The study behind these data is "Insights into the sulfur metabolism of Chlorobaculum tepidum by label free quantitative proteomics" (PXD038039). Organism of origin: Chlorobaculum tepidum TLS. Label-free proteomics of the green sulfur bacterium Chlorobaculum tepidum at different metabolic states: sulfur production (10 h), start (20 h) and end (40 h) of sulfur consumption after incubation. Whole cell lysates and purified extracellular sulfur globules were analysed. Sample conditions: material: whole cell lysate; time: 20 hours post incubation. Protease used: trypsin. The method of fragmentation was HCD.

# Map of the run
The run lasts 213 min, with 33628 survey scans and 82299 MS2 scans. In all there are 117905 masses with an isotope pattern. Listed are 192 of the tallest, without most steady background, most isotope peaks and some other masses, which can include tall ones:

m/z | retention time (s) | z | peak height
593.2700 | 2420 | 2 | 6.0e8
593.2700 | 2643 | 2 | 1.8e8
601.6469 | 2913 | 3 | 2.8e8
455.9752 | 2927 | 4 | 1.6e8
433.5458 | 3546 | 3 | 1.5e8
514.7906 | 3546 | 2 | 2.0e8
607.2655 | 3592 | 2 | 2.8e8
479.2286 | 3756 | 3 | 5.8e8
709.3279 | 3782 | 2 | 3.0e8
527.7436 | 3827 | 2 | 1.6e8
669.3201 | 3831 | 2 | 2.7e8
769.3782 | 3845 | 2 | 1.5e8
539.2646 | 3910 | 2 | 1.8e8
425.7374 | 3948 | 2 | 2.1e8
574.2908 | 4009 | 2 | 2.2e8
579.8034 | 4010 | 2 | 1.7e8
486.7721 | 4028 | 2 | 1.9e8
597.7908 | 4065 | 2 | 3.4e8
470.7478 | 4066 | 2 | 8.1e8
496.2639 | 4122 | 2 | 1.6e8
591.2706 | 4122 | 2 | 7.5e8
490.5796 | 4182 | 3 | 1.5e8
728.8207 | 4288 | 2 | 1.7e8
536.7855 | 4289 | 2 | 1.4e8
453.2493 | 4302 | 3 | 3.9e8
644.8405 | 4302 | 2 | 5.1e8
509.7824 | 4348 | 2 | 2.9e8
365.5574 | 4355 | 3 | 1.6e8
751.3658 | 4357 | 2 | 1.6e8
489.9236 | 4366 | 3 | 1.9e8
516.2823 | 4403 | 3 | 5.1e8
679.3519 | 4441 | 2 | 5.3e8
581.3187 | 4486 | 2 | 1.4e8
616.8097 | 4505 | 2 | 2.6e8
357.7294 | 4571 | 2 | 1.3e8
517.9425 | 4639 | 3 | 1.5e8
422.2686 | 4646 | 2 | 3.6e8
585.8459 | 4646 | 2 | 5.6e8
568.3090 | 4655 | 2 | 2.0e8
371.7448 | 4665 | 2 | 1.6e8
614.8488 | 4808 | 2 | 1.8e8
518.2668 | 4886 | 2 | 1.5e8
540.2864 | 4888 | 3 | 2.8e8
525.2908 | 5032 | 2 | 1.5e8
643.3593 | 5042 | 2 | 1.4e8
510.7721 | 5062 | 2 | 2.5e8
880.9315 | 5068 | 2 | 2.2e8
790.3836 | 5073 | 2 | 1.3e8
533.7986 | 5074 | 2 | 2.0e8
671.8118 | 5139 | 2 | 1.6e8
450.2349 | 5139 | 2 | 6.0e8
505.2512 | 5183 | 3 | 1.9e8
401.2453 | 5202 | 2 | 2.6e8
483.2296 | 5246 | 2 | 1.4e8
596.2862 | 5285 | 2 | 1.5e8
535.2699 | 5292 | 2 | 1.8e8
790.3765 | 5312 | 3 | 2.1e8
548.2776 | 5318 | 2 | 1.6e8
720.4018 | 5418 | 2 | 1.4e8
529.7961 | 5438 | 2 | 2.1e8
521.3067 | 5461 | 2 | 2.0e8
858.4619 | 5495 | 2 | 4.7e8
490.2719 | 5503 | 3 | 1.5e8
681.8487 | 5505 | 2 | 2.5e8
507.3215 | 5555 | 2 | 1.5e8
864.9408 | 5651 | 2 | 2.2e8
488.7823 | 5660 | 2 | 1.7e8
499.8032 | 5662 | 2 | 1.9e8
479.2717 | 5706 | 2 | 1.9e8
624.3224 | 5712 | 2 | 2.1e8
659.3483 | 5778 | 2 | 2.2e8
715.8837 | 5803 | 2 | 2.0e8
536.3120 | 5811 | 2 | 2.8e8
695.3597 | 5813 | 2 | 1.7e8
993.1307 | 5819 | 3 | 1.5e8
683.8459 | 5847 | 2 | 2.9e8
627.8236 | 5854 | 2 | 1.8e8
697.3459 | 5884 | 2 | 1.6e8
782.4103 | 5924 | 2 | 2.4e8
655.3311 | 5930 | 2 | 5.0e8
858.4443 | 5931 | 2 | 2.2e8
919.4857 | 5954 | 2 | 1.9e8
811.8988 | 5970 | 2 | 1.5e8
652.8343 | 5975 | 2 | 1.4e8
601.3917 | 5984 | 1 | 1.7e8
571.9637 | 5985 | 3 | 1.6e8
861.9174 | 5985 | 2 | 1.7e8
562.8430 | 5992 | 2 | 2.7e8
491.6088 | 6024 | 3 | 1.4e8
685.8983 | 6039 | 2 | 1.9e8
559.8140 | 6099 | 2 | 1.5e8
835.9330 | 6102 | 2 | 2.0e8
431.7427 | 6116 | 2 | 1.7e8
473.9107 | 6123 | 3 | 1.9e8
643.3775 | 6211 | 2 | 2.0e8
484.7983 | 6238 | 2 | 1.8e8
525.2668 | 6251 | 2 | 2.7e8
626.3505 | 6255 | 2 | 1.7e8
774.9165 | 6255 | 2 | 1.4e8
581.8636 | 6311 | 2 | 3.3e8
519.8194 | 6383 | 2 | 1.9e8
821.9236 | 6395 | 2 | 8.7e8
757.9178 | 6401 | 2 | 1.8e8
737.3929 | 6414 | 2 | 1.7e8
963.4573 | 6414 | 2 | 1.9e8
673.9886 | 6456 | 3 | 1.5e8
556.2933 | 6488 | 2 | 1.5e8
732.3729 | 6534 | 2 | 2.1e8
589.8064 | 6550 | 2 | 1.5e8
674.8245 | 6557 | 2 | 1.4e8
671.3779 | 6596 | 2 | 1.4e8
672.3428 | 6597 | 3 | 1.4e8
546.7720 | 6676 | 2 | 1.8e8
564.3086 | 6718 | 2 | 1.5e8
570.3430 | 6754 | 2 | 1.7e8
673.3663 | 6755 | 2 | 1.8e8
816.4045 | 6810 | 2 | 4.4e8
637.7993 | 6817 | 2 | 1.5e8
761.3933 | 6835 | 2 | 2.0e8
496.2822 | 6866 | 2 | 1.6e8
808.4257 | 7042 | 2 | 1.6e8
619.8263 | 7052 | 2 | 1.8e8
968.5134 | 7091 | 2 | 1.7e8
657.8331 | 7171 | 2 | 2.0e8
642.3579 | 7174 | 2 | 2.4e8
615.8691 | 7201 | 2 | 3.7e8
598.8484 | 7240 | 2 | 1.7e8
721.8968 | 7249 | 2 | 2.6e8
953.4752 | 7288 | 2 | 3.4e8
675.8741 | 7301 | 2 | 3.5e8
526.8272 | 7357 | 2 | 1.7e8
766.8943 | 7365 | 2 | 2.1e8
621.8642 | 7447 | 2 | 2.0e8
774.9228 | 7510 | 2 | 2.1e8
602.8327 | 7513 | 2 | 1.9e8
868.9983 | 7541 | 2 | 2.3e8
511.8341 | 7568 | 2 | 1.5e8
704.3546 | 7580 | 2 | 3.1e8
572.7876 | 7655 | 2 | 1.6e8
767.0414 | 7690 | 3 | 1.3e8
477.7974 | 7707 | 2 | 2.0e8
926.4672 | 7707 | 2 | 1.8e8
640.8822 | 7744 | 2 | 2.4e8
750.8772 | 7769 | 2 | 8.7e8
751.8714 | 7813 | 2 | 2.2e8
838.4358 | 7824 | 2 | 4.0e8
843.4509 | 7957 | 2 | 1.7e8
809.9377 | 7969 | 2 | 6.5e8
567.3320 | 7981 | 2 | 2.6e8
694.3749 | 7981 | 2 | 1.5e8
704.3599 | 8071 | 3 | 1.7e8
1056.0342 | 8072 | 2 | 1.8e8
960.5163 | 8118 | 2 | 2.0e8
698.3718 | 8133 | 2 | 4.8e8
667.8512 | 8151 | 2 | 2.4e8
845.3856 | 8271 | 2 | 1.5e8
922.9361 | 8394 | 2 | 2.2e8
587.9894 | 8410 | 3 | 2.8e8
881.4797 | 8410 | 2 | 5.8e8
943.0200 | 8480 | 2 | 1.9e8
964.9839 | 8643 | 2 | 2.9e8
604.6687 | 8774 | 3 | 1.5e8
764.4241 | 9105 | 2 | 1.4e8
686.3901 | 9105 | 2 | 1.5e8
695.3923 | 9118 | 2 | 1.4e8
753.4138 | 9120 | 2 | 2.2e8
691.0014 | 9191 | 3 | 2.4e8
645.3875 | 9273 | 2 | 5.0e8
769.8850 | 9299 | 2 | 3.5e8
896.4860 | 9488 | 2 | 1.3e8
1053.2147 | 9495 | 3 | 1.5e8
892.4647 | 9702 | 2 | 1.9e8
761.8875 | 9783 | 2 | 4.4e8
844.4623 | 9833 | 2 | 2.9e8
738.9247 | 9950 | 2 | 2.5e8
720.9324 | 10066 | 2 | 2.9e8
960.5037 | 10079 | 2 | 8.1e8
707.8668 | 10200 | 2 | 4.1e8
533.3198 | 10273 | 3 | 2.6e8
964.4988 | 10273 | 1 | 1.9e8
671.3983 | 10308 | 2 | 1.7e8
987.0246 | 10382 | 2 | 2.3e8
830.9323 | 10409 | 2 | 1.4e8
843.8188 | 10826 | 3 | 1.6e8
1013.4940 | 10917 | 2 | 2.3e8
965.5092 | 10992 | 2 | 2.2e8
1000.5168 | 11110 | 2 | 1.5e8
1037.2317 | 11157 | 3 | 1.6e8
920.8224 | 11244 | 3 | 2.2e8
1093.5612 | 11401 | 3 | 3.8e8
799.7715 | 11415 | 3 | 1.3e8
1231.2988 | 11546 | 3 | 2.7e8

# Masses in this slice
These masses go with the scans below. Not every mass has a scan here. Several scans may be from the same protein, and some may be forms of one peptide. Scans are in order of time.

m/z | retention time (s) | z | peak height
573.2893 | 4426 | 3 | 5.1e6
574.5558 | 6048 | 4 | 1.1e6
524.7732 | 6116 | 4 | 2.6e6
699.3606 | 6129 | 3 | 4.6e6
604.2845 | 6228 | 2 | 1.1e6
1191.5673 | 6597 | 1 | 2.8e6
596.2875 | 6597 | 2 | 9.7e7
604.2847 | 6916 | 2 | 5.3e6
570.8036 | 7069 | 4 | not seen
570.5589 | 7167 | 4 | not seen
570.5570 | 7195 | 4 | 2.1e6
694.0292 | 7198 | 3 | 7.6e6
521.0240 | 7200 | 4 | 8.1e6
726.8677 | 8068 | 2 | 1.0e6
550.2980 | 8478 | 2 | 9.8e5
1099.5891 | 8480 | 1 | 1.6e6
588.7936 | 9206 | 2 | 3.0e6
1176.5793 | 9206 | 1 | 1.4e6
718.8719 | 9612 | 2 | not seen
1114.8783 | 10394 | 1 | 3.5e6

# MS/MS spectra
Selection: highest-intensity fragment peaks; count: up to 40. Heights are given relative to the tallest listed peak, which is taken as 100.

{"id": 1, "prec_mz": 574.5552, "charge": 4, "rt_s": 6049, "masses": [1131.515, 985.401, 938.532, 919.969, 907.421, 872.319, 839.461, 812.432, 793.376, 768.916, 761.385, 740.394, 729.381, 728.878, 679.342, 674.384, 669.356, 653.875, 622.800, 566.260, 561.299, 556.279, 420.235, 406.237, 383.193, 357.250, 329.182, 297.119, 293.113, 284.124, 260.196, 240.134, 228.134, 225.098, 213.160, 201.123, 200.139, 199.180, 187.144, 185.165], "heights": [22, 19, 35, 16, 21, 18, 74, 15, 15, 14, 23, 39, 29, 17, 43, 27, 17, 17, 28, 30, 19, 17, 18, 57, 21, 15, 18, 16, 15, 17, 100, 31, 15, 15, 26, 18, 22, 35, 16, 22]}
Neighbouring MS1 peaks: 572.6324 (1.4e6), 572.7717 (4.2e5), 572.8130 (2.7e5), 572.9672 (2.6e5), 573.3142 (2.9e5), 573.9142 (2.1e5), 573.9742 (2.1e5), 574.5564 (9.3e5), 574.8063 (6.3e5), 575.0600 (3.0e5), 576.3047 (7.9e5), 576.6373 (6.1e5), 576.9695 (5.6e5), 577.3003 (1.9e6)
Best hit: AKEKPDAVVLISHNGM[Oxidation]DVDIK, probability 0.99
Matched peaks:
185.165	VL-CO internal
200.139	b2
201.123	IS internal
213.160	VL internal
225.098	SH internal
260.196	y2
284.124	PDA internal
329.182	b3
383.193	PDAV internal
420.235	b8 2+
566.260	y10 2+
622.800	y11 2+
669.356	b6
679.342	y12 2+
728.878	y13 2+
729.381	y7-CH4SO
740.394	b7
793.376	y7
839.461	b8
907.421	y8
919.969	y17 2+
938.532	b9
1131.515	y10

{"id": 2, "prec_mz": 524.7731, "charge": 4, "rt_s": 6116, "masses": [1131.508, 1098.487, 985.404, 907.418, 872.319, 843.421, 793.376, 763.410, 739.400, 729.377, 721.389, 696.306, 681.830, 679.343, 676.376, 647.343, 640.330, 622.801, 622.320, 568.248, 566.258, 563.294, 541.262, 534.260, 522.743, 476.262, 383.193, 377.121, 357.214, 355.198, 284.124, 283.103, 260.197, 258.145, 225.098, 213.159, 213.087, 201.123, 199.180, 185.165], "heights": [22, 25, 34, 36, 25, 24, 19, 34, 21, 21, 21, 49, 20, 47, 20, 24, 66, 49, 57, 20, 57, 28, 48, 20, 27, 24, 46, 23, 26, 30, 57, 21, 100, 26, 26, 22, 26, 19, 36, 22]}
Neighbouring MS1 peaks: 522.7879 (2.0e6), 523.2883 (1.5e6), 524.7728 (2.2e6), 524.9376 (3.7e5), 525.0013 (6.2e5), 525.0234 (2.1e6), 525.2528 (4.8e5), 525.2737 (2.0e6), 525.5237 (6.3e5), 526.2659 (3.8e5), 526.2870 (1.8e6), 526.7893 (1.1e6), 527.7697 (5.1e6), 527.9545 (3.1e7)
Compared with scan 1, the neutral mass is about 199.13 Da lighter. The peaks in common include scan 1's y2, y7, y8, y10, y10 2+, y11 2+ and y12 2+. Moved by the same mass: that scan's b7 to 541.262 (b5 here), b8 to 640.330 (b6 here), b9 to 739.400 (b7 here).
Best hit: EKPDAVVLISHNGM[Oxidation]DVDIK, probability 0.99
Matched peaks:
185.165	VL-CO internal
201.123	IS internal
213.087	PD internal
213.159	VL internal
225.098	SH internal
258.145	b2
260.197	y2
284.124	PDA internal
355.198	b3
357.214	y3-H2O
383.193	PDAV internal
522.743	y9 2+
534.260	y10-CH4SO 2+
541.262	b5
566.258	y10 2+
622.320	b6-H2O
622.801	y11 2+
640.330	b6
647.343	y12-CH4SO 2+
679.343	y12 2+
721.389	b7-H2O
729.377	y7-CH4SO
739.400	b7
793.376	y7
843.421	y8-CH4SO
907.418	y8
1131.508	y10

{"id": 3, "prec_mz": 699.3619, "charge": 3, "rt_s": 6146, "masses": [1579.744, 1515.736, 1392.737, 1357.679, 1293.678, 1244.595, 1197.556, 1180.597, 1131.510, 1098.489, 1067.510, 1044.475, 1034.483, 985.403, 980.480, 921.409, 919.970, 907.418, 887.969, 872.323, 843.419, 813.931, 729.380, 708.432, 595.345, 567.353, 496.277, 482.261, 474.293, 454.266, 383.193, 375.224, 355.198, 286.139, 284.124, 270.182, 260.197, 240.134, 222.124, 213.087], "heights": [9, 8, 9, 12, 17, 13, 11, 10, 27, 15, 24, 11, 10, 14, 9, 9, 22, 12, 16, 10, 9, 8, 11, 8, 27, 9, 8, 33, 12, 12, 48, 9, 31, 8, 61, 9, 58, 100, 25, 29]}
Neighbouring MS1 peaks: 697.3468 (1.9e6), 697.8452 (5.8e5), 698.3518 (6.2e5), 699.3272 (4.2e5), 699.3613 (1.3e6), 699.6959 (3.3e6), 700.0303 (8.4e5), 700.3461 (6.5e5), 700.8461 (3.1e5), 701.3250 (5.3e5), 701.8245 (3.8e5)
The same neutral mass as scan 2, at another charge. The peaks in common include that scan's b3, y2, y8 and y10.
Best hit: EKPDAVVLISHNGM[Oxidation]DVDIK, probability 0.99
Matched peaks:
213.087	PD internal
240.134	b2-H2O
260.197	y2
270.182	AVV internal
284.124	PDA internal
286.139	DAV internal
355.198	b3
375.224	y3
383.193	PDAV internal
474.293	y4
482.261	PDAVV internal
595.345	PDAVVL internal
729.380	y7-CH4SO
813.931	y15 2+
843.419	y8-CH4SO
887.969	y17-CH4SO 2+
907.418	y8
919.970	y17 2+
980.480	y9-CH4SO
1044.475	y9
1067.510	y10-CH4SO
1131.510	y10
1180.597	y11-CH4SO
1244.595	y11
1293.678	y12-CH4SO
1357.679	y12

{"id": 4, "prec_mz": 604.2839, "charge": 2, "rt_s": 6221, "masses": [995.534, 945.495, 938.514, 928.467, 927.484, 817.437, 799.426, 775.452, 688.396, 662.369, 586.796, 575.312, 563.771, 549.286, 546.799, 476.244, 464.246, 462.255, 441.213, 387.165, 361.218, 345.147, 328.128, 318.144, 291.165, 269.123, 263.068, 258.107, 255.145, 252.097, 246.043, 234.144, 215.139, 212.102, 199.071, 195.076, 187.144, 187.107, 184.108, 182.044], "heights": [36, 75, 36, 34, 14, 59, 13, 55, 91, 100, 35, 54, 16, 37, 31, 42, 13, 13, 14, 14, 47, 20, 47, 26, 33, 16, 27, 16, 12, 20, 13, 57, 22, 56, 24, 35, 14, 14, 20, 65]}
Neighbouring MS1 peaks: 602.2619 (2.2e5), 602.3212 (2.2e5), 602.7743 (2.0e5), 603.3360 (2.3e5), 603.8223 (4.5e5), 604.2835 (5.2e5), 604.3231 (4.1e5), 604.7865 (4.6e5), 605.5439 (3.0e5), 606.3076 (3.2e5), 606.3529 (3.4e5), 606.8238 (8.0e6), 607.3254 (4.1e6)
Best hit: DM[Oxidation]QELVDSVR, probability 0.99
Matched peaks:
199.071	b2-CH4SO
263.068	b2
361.218	y3
464.246	y8-H2O 2+
476.244	y4
575.312	y5
688.396	y6
799.426	y7-H2O
817.437	y7
927.484	y8-H2O
928.467	y8-NH3
945.495	y8
Probably co-isolated: NPGYILSEVSK (2+), giving b2 212.102, y2 234.144, b3 269.123, y4 462.255, y5 549.286, y6 662.369, y7 775.452, y8 938.514, y9 995.534

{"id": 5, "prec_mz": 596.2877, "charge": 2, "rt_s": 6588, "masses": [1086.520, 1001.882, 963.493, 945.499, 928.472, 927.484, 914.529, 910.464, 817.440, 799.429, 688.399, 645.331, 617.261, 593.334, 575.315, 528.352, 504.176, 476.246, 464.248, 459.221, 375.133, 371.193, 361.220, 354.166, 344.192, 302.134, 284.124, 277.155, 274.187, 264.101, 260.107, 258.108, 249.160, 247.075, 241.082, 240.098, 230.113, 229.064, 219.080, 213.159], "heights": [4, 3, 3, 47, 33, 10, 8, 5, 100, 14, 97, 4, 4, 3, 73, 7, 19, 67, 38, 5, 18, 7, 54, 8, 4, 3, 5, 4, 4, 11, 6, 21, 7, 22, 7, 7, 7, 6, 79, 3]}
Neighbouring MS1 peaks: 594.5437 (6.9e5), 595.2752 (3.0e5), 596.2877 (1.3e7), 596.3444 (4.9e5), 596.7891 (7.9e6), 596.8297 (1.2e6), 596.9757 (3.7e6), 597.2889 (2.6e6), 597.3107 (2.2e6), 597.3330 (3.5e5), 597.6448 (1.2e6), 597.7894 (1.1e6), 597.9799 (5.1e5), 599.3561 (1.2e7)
Compared with scan 4, the neutral mass is about 15.99 Da lighter. Recurring here: scan 4's y3, y4, y5, y6, y7 and y8. Moved by the same mass: scan 4's b2 to 247.075.
Best hit: DMQELVDSVR, probability 0.99
Matched peaks:
213.159	LV internal
219.080	a2
229.064	b2-H2O
230.113	QE-CO internal
240.098	QE-H2O internal
247.075	b2
258.108	QE internal
260.107	MQ internal
274.187	y2
284.124	VDS-H2O internal
302.134	VDS internal
344.192	y3-NH3
361.220	y3
371.193	QEL internal
375.133	b3
459.221	y4-NH3
464.248	y8-H2O 2+
476.246	y4
504.176	b4
575.315	y5
617.261	b5
688.399	y6
799.429	y7-H2O
817.440	y7
927.484	y8-H2O
928.472	y8-NH3
945.499	y8

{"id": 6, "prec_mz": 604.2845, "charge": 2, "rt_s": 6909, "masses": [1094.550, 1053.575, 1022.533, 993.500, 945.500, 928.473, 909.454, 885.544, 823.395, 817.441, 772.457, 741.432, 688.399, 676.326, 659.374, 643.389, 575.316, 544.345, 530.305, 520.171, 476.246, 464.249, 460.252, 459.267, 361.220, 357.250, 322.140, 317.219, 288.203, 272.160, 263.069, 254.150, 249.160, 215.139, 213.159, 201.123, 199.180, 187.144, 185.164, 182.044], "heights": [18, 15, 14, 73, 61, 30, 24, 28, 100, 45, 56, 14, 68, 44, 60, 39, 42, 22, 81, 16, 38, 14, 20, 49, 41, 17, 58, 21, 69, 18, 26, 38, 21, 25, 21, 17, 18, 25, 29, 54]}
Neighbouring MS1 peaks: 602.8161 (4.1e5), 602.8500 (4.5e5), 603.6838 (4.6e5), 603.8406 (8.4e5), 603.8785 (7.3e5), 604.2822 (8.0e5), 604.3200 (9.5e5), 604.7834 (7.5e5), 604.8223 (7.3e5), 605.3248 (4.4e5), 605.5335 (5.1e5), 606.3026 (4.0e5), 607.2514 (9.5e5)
Same precursor as scan 4, but 11 min later. Shared peaks include that scan's b2, y3, y4, y5, y6, y7 and y8.
Best hit: DM[Oxidation]QELVDSVR, probability 0.99
Matched peaks:
263.069	b2
361.220	y3
464.249	y8-H2O 2+
476.246	y4
520.171	b4
575.316	y5
688.399	y6
817.441	y7
928.473	y8-NH3
945.500	y8
Probably co-isolated: LTGIFTDGDLR (2+), giving b2 215.139, b3 272.160, y2 288.203, y4 460.252, y6 676.326, y7 823.395, y9 993.500, y10 1094.550

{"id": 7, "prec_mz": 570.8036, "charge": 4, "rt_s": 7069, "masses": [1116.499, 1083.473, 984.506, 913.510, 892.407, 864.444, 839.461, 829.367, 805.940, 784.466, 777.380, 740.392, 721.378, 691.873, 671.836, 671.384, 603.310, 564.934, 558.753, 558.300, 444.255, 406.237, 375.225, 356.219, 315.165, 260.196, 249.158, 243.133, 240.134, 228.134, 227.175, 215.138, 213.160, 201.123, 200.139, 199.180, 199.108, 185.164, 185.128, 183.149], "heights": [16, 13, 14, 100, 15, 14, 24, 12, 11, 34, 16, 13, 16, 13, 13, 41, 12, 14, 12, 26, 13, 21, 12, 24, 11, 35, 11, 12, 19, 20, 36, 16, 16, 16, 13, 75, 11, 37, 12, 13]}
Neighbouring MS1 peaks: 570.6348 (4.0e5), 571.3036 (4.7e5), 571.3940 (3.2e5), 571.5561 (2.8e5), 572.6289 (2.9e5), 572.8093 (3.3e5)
Compared with scan 1, this peptide measures about 15.01 Da lighter. Recurring here: scan 1's b2, b7, b8 and y2. Moved by the same mass, divided by the ion's charge: that scan's y8 to 892.407, y10 to 1116.499, y10 2+ to 558.753, y12 2+ to 671.836, y13 2+ to 721.378.
Best hit: AKEKPDAVVLISHN[Deamidated]GMDVDIK, probability 0.90
Matched peaks:
200.139	b2
260.196	y2
375.225	y3
558.753	y10 2+
671.836	y12 2+
721.378	y13 2+
740.392	b7
777.380	y7
839.461	b8
892.407	y8
1116.499	y10

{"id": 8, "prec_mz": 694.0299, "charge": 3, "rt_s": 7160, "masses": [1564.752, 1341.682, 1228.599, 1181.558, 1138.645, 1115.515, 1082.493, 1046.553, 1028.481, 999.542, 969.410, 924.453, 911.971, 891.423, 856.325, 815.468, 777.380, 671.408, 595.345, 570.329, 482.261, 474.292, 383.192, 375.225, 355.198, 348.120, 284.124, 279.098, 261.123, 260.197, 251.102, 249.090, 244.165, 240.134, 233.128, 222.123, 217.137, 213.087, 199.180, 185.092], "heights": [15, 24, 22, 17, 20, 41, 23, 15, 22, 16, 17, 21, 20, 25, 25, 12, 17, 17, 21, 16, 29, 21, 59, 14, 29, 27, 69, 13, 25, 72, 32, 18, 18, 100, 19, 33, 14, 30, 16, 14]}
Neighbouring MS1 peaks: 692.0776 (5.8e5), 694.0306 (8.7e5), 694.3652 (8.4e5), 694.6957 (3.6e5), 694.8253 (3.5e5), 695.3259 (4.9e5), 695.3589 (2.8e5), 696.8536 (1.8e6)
Against scan 2, this peptide measures about 16.00 Da lighter. Recurring here: that scan's b3 and y2. Moved by the same mass: scan 2's y7 to 777.380, y8 to 891.423, y10 to 1115.515.
Best hit: EKPDAVVLISHNGMDVDIK, probability 0.99
Matched peaks:
240.134	b2-H2O
260.197	y2
284.124	PDA internal
355.198	b3
375.225	y3
383.192	PDAV internal
474.292	y4
482.261	PDAVV internal
595.345	PDAVVL internal
777.380	y7
891.423	y8
911.971	y17 2+
1028.481	y9
1115.515	y10
1228.599	y11
1341.682	y12

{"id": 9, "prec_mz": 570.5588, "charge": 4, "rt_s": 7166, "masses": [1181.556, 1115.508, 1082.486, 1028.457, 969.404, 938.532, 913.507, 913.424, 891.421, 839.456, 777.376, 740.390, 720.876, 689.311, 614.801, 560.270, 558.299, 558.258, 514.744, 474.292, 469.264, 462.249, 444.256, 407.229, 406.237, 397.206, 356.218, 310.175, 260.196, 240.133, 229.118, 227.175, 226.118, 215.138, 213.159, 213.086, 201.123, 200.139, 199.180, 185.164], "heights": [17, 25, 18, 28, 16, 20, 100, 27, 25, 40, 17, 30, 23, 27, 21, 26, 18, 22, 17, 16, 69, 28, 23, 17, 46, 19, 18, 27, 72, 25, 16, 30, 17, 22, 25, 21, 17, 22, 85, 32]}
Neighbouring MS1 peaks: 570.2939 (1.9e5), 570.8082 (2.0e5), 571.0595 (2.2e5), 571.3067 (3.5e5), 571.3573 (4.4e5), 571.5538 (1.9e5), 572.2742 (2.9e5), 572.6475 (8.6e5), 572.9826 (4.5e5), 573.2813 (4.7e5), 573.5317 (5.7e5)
Compared with scan 7, this peptide measures about 0.98 Da lighter. Shared peaks include scan 7's b2, b7, b8, y2 and y7. Shifted by that mass, divided by the ion's charge: that scan's y8 to 891.421, y10 to 1115.508, y10 2+ to 558.258, y13 2+ to 720.876.
Best hit: AKEKPDAVVLISHNGMDVDIK, probability 0.99
Matched peaks:
200.139	b2
260.196	y2
474.292	y4
514.744	y9 2+
558.258	y10 2+
614.801	y11 2+
720.876	y13 2+
740.390	b7
777.376	y7
839.456	b8
891.421	y8
938.532	b9
1115.508	y10

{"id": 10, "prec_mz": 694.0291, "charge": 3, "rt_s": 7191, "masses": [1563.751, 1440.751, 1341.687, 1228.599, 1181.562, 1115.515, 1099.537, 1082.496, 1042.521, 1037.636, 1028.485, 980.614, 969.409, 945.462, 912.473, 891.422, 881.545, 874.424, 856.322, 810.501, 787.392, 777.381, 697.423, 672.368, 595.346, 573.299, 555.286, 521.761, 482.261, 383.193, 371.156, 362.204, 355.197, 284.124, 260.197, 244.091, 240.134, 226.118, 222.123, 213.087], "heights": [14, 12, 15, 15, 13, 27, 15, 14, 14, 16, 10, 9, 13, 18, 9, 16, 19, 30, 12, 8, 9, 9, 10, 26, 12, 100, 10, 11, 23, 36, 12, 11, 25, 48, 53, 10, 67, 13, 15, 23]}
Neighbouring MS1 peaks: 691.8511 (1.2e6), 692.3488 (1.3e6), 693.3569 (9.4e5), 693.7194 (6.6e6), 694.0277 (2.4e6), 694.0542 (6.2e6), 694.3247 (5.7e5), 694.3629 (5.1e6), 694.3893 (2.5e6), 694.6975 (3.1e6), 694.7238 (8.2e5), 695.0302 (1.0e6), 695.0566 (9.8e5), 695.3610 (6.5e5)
The same precursor as scan 8. Shared peaks include that scan's b3, y2, y7, y8, y9, y10, y11 and y12.
Best hit: EKPDAVVLISHNGMDVDIK, probability 0.99
Matched peaks:
240.134	b2-H2O
260.197	y2
284.124	PDA internal
355.197	b3
383.193	PDAV internal
482.261	PDAVV internal
595.346	PDAVVL internal
777.381	y7
891.422	y8
1028.485	y9
1115.515	y10
1228.599	y11
1341.687	y12
1440.751	y13
Probably co-isolated: IKIVNELAVGPASDVPNGTGK (3+), giving y4 362.204, y6 573.299, y7 672.368, b6 697.423, y8 787.392, y9 874.424, b8 881.545, y10 945.462, b9 980.614, b10 1037.636, y11 1042.521, y12 1099.537

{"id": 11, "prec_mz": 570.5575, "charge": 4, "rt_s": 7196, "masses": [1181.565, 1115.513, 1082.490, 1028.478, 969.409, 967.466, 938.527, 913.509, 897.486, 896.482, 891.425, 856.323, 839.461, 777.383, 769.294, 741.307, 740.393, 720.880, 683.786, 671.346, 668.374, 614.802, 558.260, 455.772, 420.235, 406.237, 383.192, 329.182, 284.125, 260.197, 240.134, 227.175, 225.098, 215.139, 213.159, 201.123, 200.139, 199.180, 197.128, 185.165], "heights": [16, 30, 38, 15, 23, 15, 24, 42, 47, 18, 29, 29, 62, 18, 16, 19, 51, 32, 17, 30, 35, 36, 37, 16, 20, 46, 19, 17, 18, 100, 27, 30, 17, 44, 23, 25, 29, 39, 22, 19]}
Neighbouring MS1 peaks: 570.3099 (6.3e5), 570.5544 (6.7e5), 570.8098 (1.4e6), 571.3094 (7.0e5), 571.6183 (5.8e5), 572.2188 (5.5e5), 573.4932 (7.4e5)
Same precursor as scan 9. Recurring here: scan 9's b9, y2, y7, y8, y10, y10 2+, y11 2+ and y13 2+.
Best hit: AKEKPDAVVLISHNGMDVDIK, probability 0.99
Matched peaks:
185.165	VL-CO internal
199.180	LI-CO internal
200.139	b2
201.123	IS internal
213.159	VL internal
225.098	SH internal
227.175	LI internal
260.197	y2
284.125	PDA internal
329.182	b3
383.192	PDAV internal
420.235	b8 2+
558.260	y10 2+
614.802	y11 2+
671.346	y12 2+
720.880	y13 2+
740.393	b7
777.383	y7
839.461	b8
891.425	y8
938.527	b9
1028.478	y9
1115.513	y10

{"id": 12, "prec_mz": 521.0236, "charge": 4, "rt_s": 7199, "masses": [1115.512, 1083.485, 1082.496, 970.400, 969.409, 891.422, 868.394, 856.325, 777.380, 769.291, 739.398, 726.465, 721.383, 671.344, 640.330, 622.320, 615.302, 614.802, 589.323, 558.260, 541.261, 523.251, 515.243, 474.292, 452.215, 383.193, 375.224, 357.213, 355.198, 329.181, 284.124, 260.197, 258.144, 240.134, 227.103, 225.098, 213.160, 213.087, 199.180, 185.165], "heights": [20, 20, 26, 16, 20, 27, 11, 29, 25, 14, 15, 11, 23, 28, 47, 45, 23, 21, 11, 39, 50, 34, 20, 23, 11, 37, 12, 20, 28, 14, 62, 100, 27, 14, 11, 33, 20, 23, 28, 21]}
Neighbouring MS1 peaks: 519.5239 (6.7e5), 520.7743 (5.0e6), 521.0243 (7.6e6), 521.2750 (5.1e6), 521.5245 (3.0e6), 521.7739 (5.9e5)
Best hit: EKPDAVVLISHNGMDVDIK at M+1, probability 0.99
Matched peaks:
185.165	VL-CO internal
213.087	PD internal
213.160	VL internal
225.098	SH internal
227.103	b4-NH3 2+
240.134	b2-H2O
258.144	b2
260.197	y2
284.124	PDA internal
355.198	b3
357.213	y3-H2O
375.224	y3
383.193	PDAV internal
452.215	b4-H2O
474.292	y4
523.251	b5-H2O
541.261	b5
558.260	y10 2+
589.323	y5
614.802	y11 2+
615.302	y11 2+ 13C
622.320	b6-H2O
640.330	b6
671.344	y12 2+
721.383	b7-H2O
739.398	b7
777.380	y7
891.422	y8
1115.512	y10

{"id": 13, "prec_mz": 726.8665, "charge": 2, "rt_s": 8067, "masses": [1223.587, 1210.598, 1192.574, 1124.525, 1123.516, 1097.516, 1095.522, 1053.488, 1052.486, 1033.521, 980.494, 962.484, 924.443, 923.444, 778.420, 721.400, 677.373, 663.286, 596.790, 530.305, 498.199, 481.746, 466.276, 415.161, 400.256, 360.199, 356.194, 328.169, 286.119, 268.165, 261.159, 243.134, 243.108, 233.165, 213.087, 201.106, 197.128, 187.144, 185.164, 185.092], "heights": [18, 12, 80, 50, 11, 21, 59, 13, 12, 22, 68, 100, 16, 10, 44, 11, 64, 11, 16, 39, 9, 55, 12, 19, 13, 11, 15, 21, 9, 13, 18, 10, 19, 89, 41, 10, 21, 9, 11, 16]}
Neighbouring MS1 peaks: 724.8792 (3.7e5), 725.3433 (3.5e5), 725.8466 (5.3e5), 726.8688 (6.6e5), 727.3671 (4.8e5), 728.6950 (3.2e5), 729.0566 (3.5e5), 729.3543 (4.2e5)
Best hit: FIPDW[Oxidation]TFGINAR, probability 0.90
Matched peaks:
185.092	PD-CO internal
213.087	PD internal
233.165	a2
261.159	b2
356.194	GINA internal
360.199	y3
415.161	PDW[Oxidation] internal
481.746	y8-H2O 2+
530.305	y5
596.790	y10 2+
677.373	y6
778.420	y7
962.484	y8-H2O
980.494	y8
1095.522	y9
1192.574	y10

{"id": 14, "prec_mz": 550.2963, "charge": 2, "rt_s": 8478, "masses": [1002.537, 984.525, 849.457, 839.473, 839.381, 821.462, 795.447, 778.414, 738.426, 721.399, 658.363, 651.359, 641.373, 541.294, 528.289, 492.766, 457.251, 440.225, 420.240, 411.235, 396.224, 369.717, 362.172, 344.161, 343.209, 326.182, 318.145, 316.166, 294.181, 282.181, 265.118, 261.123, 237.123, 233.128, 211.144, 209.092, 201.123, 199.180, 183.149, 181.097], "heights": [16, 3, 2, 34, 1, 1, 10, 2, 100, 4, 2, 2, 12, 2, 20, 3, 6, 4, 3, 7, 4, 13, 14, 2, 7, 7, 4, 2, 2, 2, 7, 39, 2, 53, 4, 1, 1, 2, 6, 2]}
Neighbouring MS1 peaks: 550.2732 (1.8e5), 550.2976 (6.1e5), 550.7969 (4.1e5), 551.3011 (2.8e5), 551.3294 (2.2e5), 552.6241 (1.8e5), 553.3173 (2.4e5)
Best hit: PYTPIANPAR, probability 0.99
Matched peaks:
183.149	PI-CO internal
211.144	PI internal
233.128	a2
237.123	YT-CO internal
261.123	b2
265.118	YT internal
282.181	PIA internal
326.182	y3-NH3
343.209	y3
344.161	b3-H2O
362.172	b3
369.717	y7 2+
396.224	PIAN internal
411.235	y8-H2O 2+
420.240	y8 2+
440.225	y4-NH3
457.251	y4
492.766	y9-H2O 2+
528.289	y5
541.294	parent-H2O 2+
641.373	y6
721.399	y7-NH3
738.426	y7
821.462	y8-H2O
839.473	y8
984.525	y9-H2O
1002.537	y9

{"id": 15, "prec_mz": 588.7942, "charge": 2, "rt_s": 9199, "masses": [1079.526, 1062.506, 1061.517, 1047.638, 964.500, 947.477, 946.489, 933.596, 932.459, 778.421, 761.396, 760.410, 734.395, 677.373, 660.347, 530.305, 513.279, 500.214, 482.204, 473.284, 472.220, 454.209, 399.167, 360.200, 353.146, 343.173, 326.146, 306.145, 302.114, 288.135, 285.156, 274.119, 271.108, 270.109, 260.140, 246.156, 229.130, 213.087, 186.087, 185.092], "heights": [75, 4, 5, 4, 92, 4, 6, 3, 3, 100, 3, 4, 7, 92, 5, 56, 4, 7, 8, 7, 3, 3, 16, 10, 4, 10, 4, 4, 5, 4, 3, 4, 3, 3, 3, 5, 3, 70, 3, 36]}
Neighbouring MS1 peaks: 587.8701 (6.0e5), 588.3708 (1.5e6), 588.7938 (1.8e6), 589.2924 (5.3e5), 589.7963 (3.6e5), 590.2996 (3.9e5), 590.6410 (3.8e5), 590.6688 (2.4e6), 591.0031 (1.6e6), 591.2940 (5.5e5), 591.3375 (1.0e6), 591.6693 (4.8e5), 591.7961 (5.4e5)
Compared with scan 13, the neutral mass is about 276.14 Da lighter. The peaks in common include scan 13's y3, y5, y6 and y7.
Best hit: PDWTFGINAR, probability 0.99
Matched peaks:
185.092	a2
186.087	NA internal
213.087	b2
229.130	y2-NH3
246.156	y2
260.140	WT-CO internal
274.119	DW-CO internal
285.156	GIN internal
288.135	WT internal
302.114	DW internal
306.145	TFG internal
343.173	y3-NH3
360.200	y3
399.167	b3
472.220	a4
473.284	y4
482.204	b4-H2O
500.214	b4
513.279	y5-NH3
530.305	y5
660.347	y6-NH3
677.373	y6
760.410	y7-H2O
761.396	y7-NH3
778.421	y7
946.489	y8-H2O
947.477	y8-NH3
964.500	y8
1061.517	y9-H2O
1062.506	y9-NH3
1079.526	y9

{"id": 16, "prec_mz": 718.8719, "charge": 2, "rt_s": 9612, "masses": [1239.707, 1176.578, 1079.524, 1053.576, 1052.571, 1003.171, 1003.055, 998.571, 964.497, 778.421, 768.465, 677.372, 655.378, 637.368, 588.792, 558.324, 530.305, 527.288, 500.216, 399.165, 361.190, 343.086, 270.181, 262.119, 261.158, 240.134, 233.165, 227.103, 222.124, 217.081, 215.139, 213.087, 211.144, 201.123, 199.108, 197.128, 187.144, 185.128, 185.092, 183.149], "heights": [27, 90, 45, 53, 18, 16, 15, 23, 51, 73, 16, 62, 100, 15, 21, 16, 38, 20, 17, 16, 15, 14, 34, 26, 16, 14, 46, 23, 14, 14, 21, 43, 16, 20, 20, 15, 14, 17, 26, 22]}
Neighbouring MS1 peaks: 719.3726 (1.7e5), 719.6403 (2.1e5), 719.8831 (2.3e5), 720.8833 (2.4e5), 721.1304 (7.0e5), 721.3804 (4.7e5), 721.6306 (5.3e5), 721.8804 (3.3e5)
Against scan 13, the neutral mass is about 15.99 Da lighter. Shared peaks include scan 13's b2, y5, y6 and y7. Moved by the same mass, divided by the ion's charge: that scan's y8 to 964.497, y9 to 1079.524, y10 to 1176.578, y10 2+ to 588.792.
Best hit: FIPDWTFGINAR, probability 0.99
Matched peaks:
233.165	a2
261.158	b2
399.165	PDW internal
500.216	PDWT internal
530.305	y5
588.792	y10 2+
677.372	y6
778.421	y7
964.497	y8
1079.524	y9
1176.578	y10

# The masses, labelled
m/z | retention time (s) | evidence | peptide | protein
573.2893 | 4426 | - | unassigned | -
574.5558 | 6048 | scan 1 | AKEKPDAVVLISHNGM[Oxidation]DVDIK | soxB
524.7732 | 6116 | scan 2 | EKPDAVVLISHNGM[Oxidation]DVDIK | soxB
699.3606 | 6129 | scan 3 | EKPDAVVLISHNGM[Oxidation]DVDIK | soxB
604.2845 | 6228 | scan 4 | DM[Oxidation]QELVDSVR | soxB
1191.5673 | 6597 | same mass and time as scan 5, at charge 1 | DMQELVDSVR | soxB
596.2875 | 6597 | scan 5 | DMQELVDSVR | soxB
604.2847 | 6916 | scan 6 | DM[Oxidation]QELVDSVR | soxB
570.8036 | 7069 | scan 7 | AKEKPDAVVLISHN[Deamidated]GMDVDIK | soxB
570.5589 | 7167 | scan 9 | AKEKPDAVVLISHNGMDVDIK | soxB
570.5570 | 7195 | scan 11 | AKEKPDAVVLISHNGMDVDIK | soxB
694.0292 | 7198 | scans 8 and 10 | EKPDAVVLISHNGMDVDIK | soxB
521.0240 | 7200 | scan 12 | EKPDAVVLISHNGMDVDIK at M+1 | soxB
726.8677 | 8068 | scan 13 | FIPDW[Oxidation]TFGINAR | soxB
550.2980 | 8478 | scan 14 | PYTPIANPAR | soxB
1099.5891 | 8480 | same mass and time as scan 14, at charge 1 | PYTPIANPAR | soxB
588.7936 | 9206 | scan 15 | PDWTFGINAR | soxB
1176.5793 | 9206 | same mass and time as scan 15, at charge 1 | PDWTFGINAR | soxB
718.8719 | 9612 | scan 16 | FIPDWTFGINAR | soxB
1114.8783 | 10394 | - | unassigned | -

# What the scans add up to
- Scans 1, 2, 3, 4, 5, 6, 7, 8, 9, 10, 11, 12, 13, 14, 15 and 16: 6 peptides of Sulfur oxidation protein SoxB (soxB, Q8KDM5). These scans cover residues 276-328 of its 616 residues.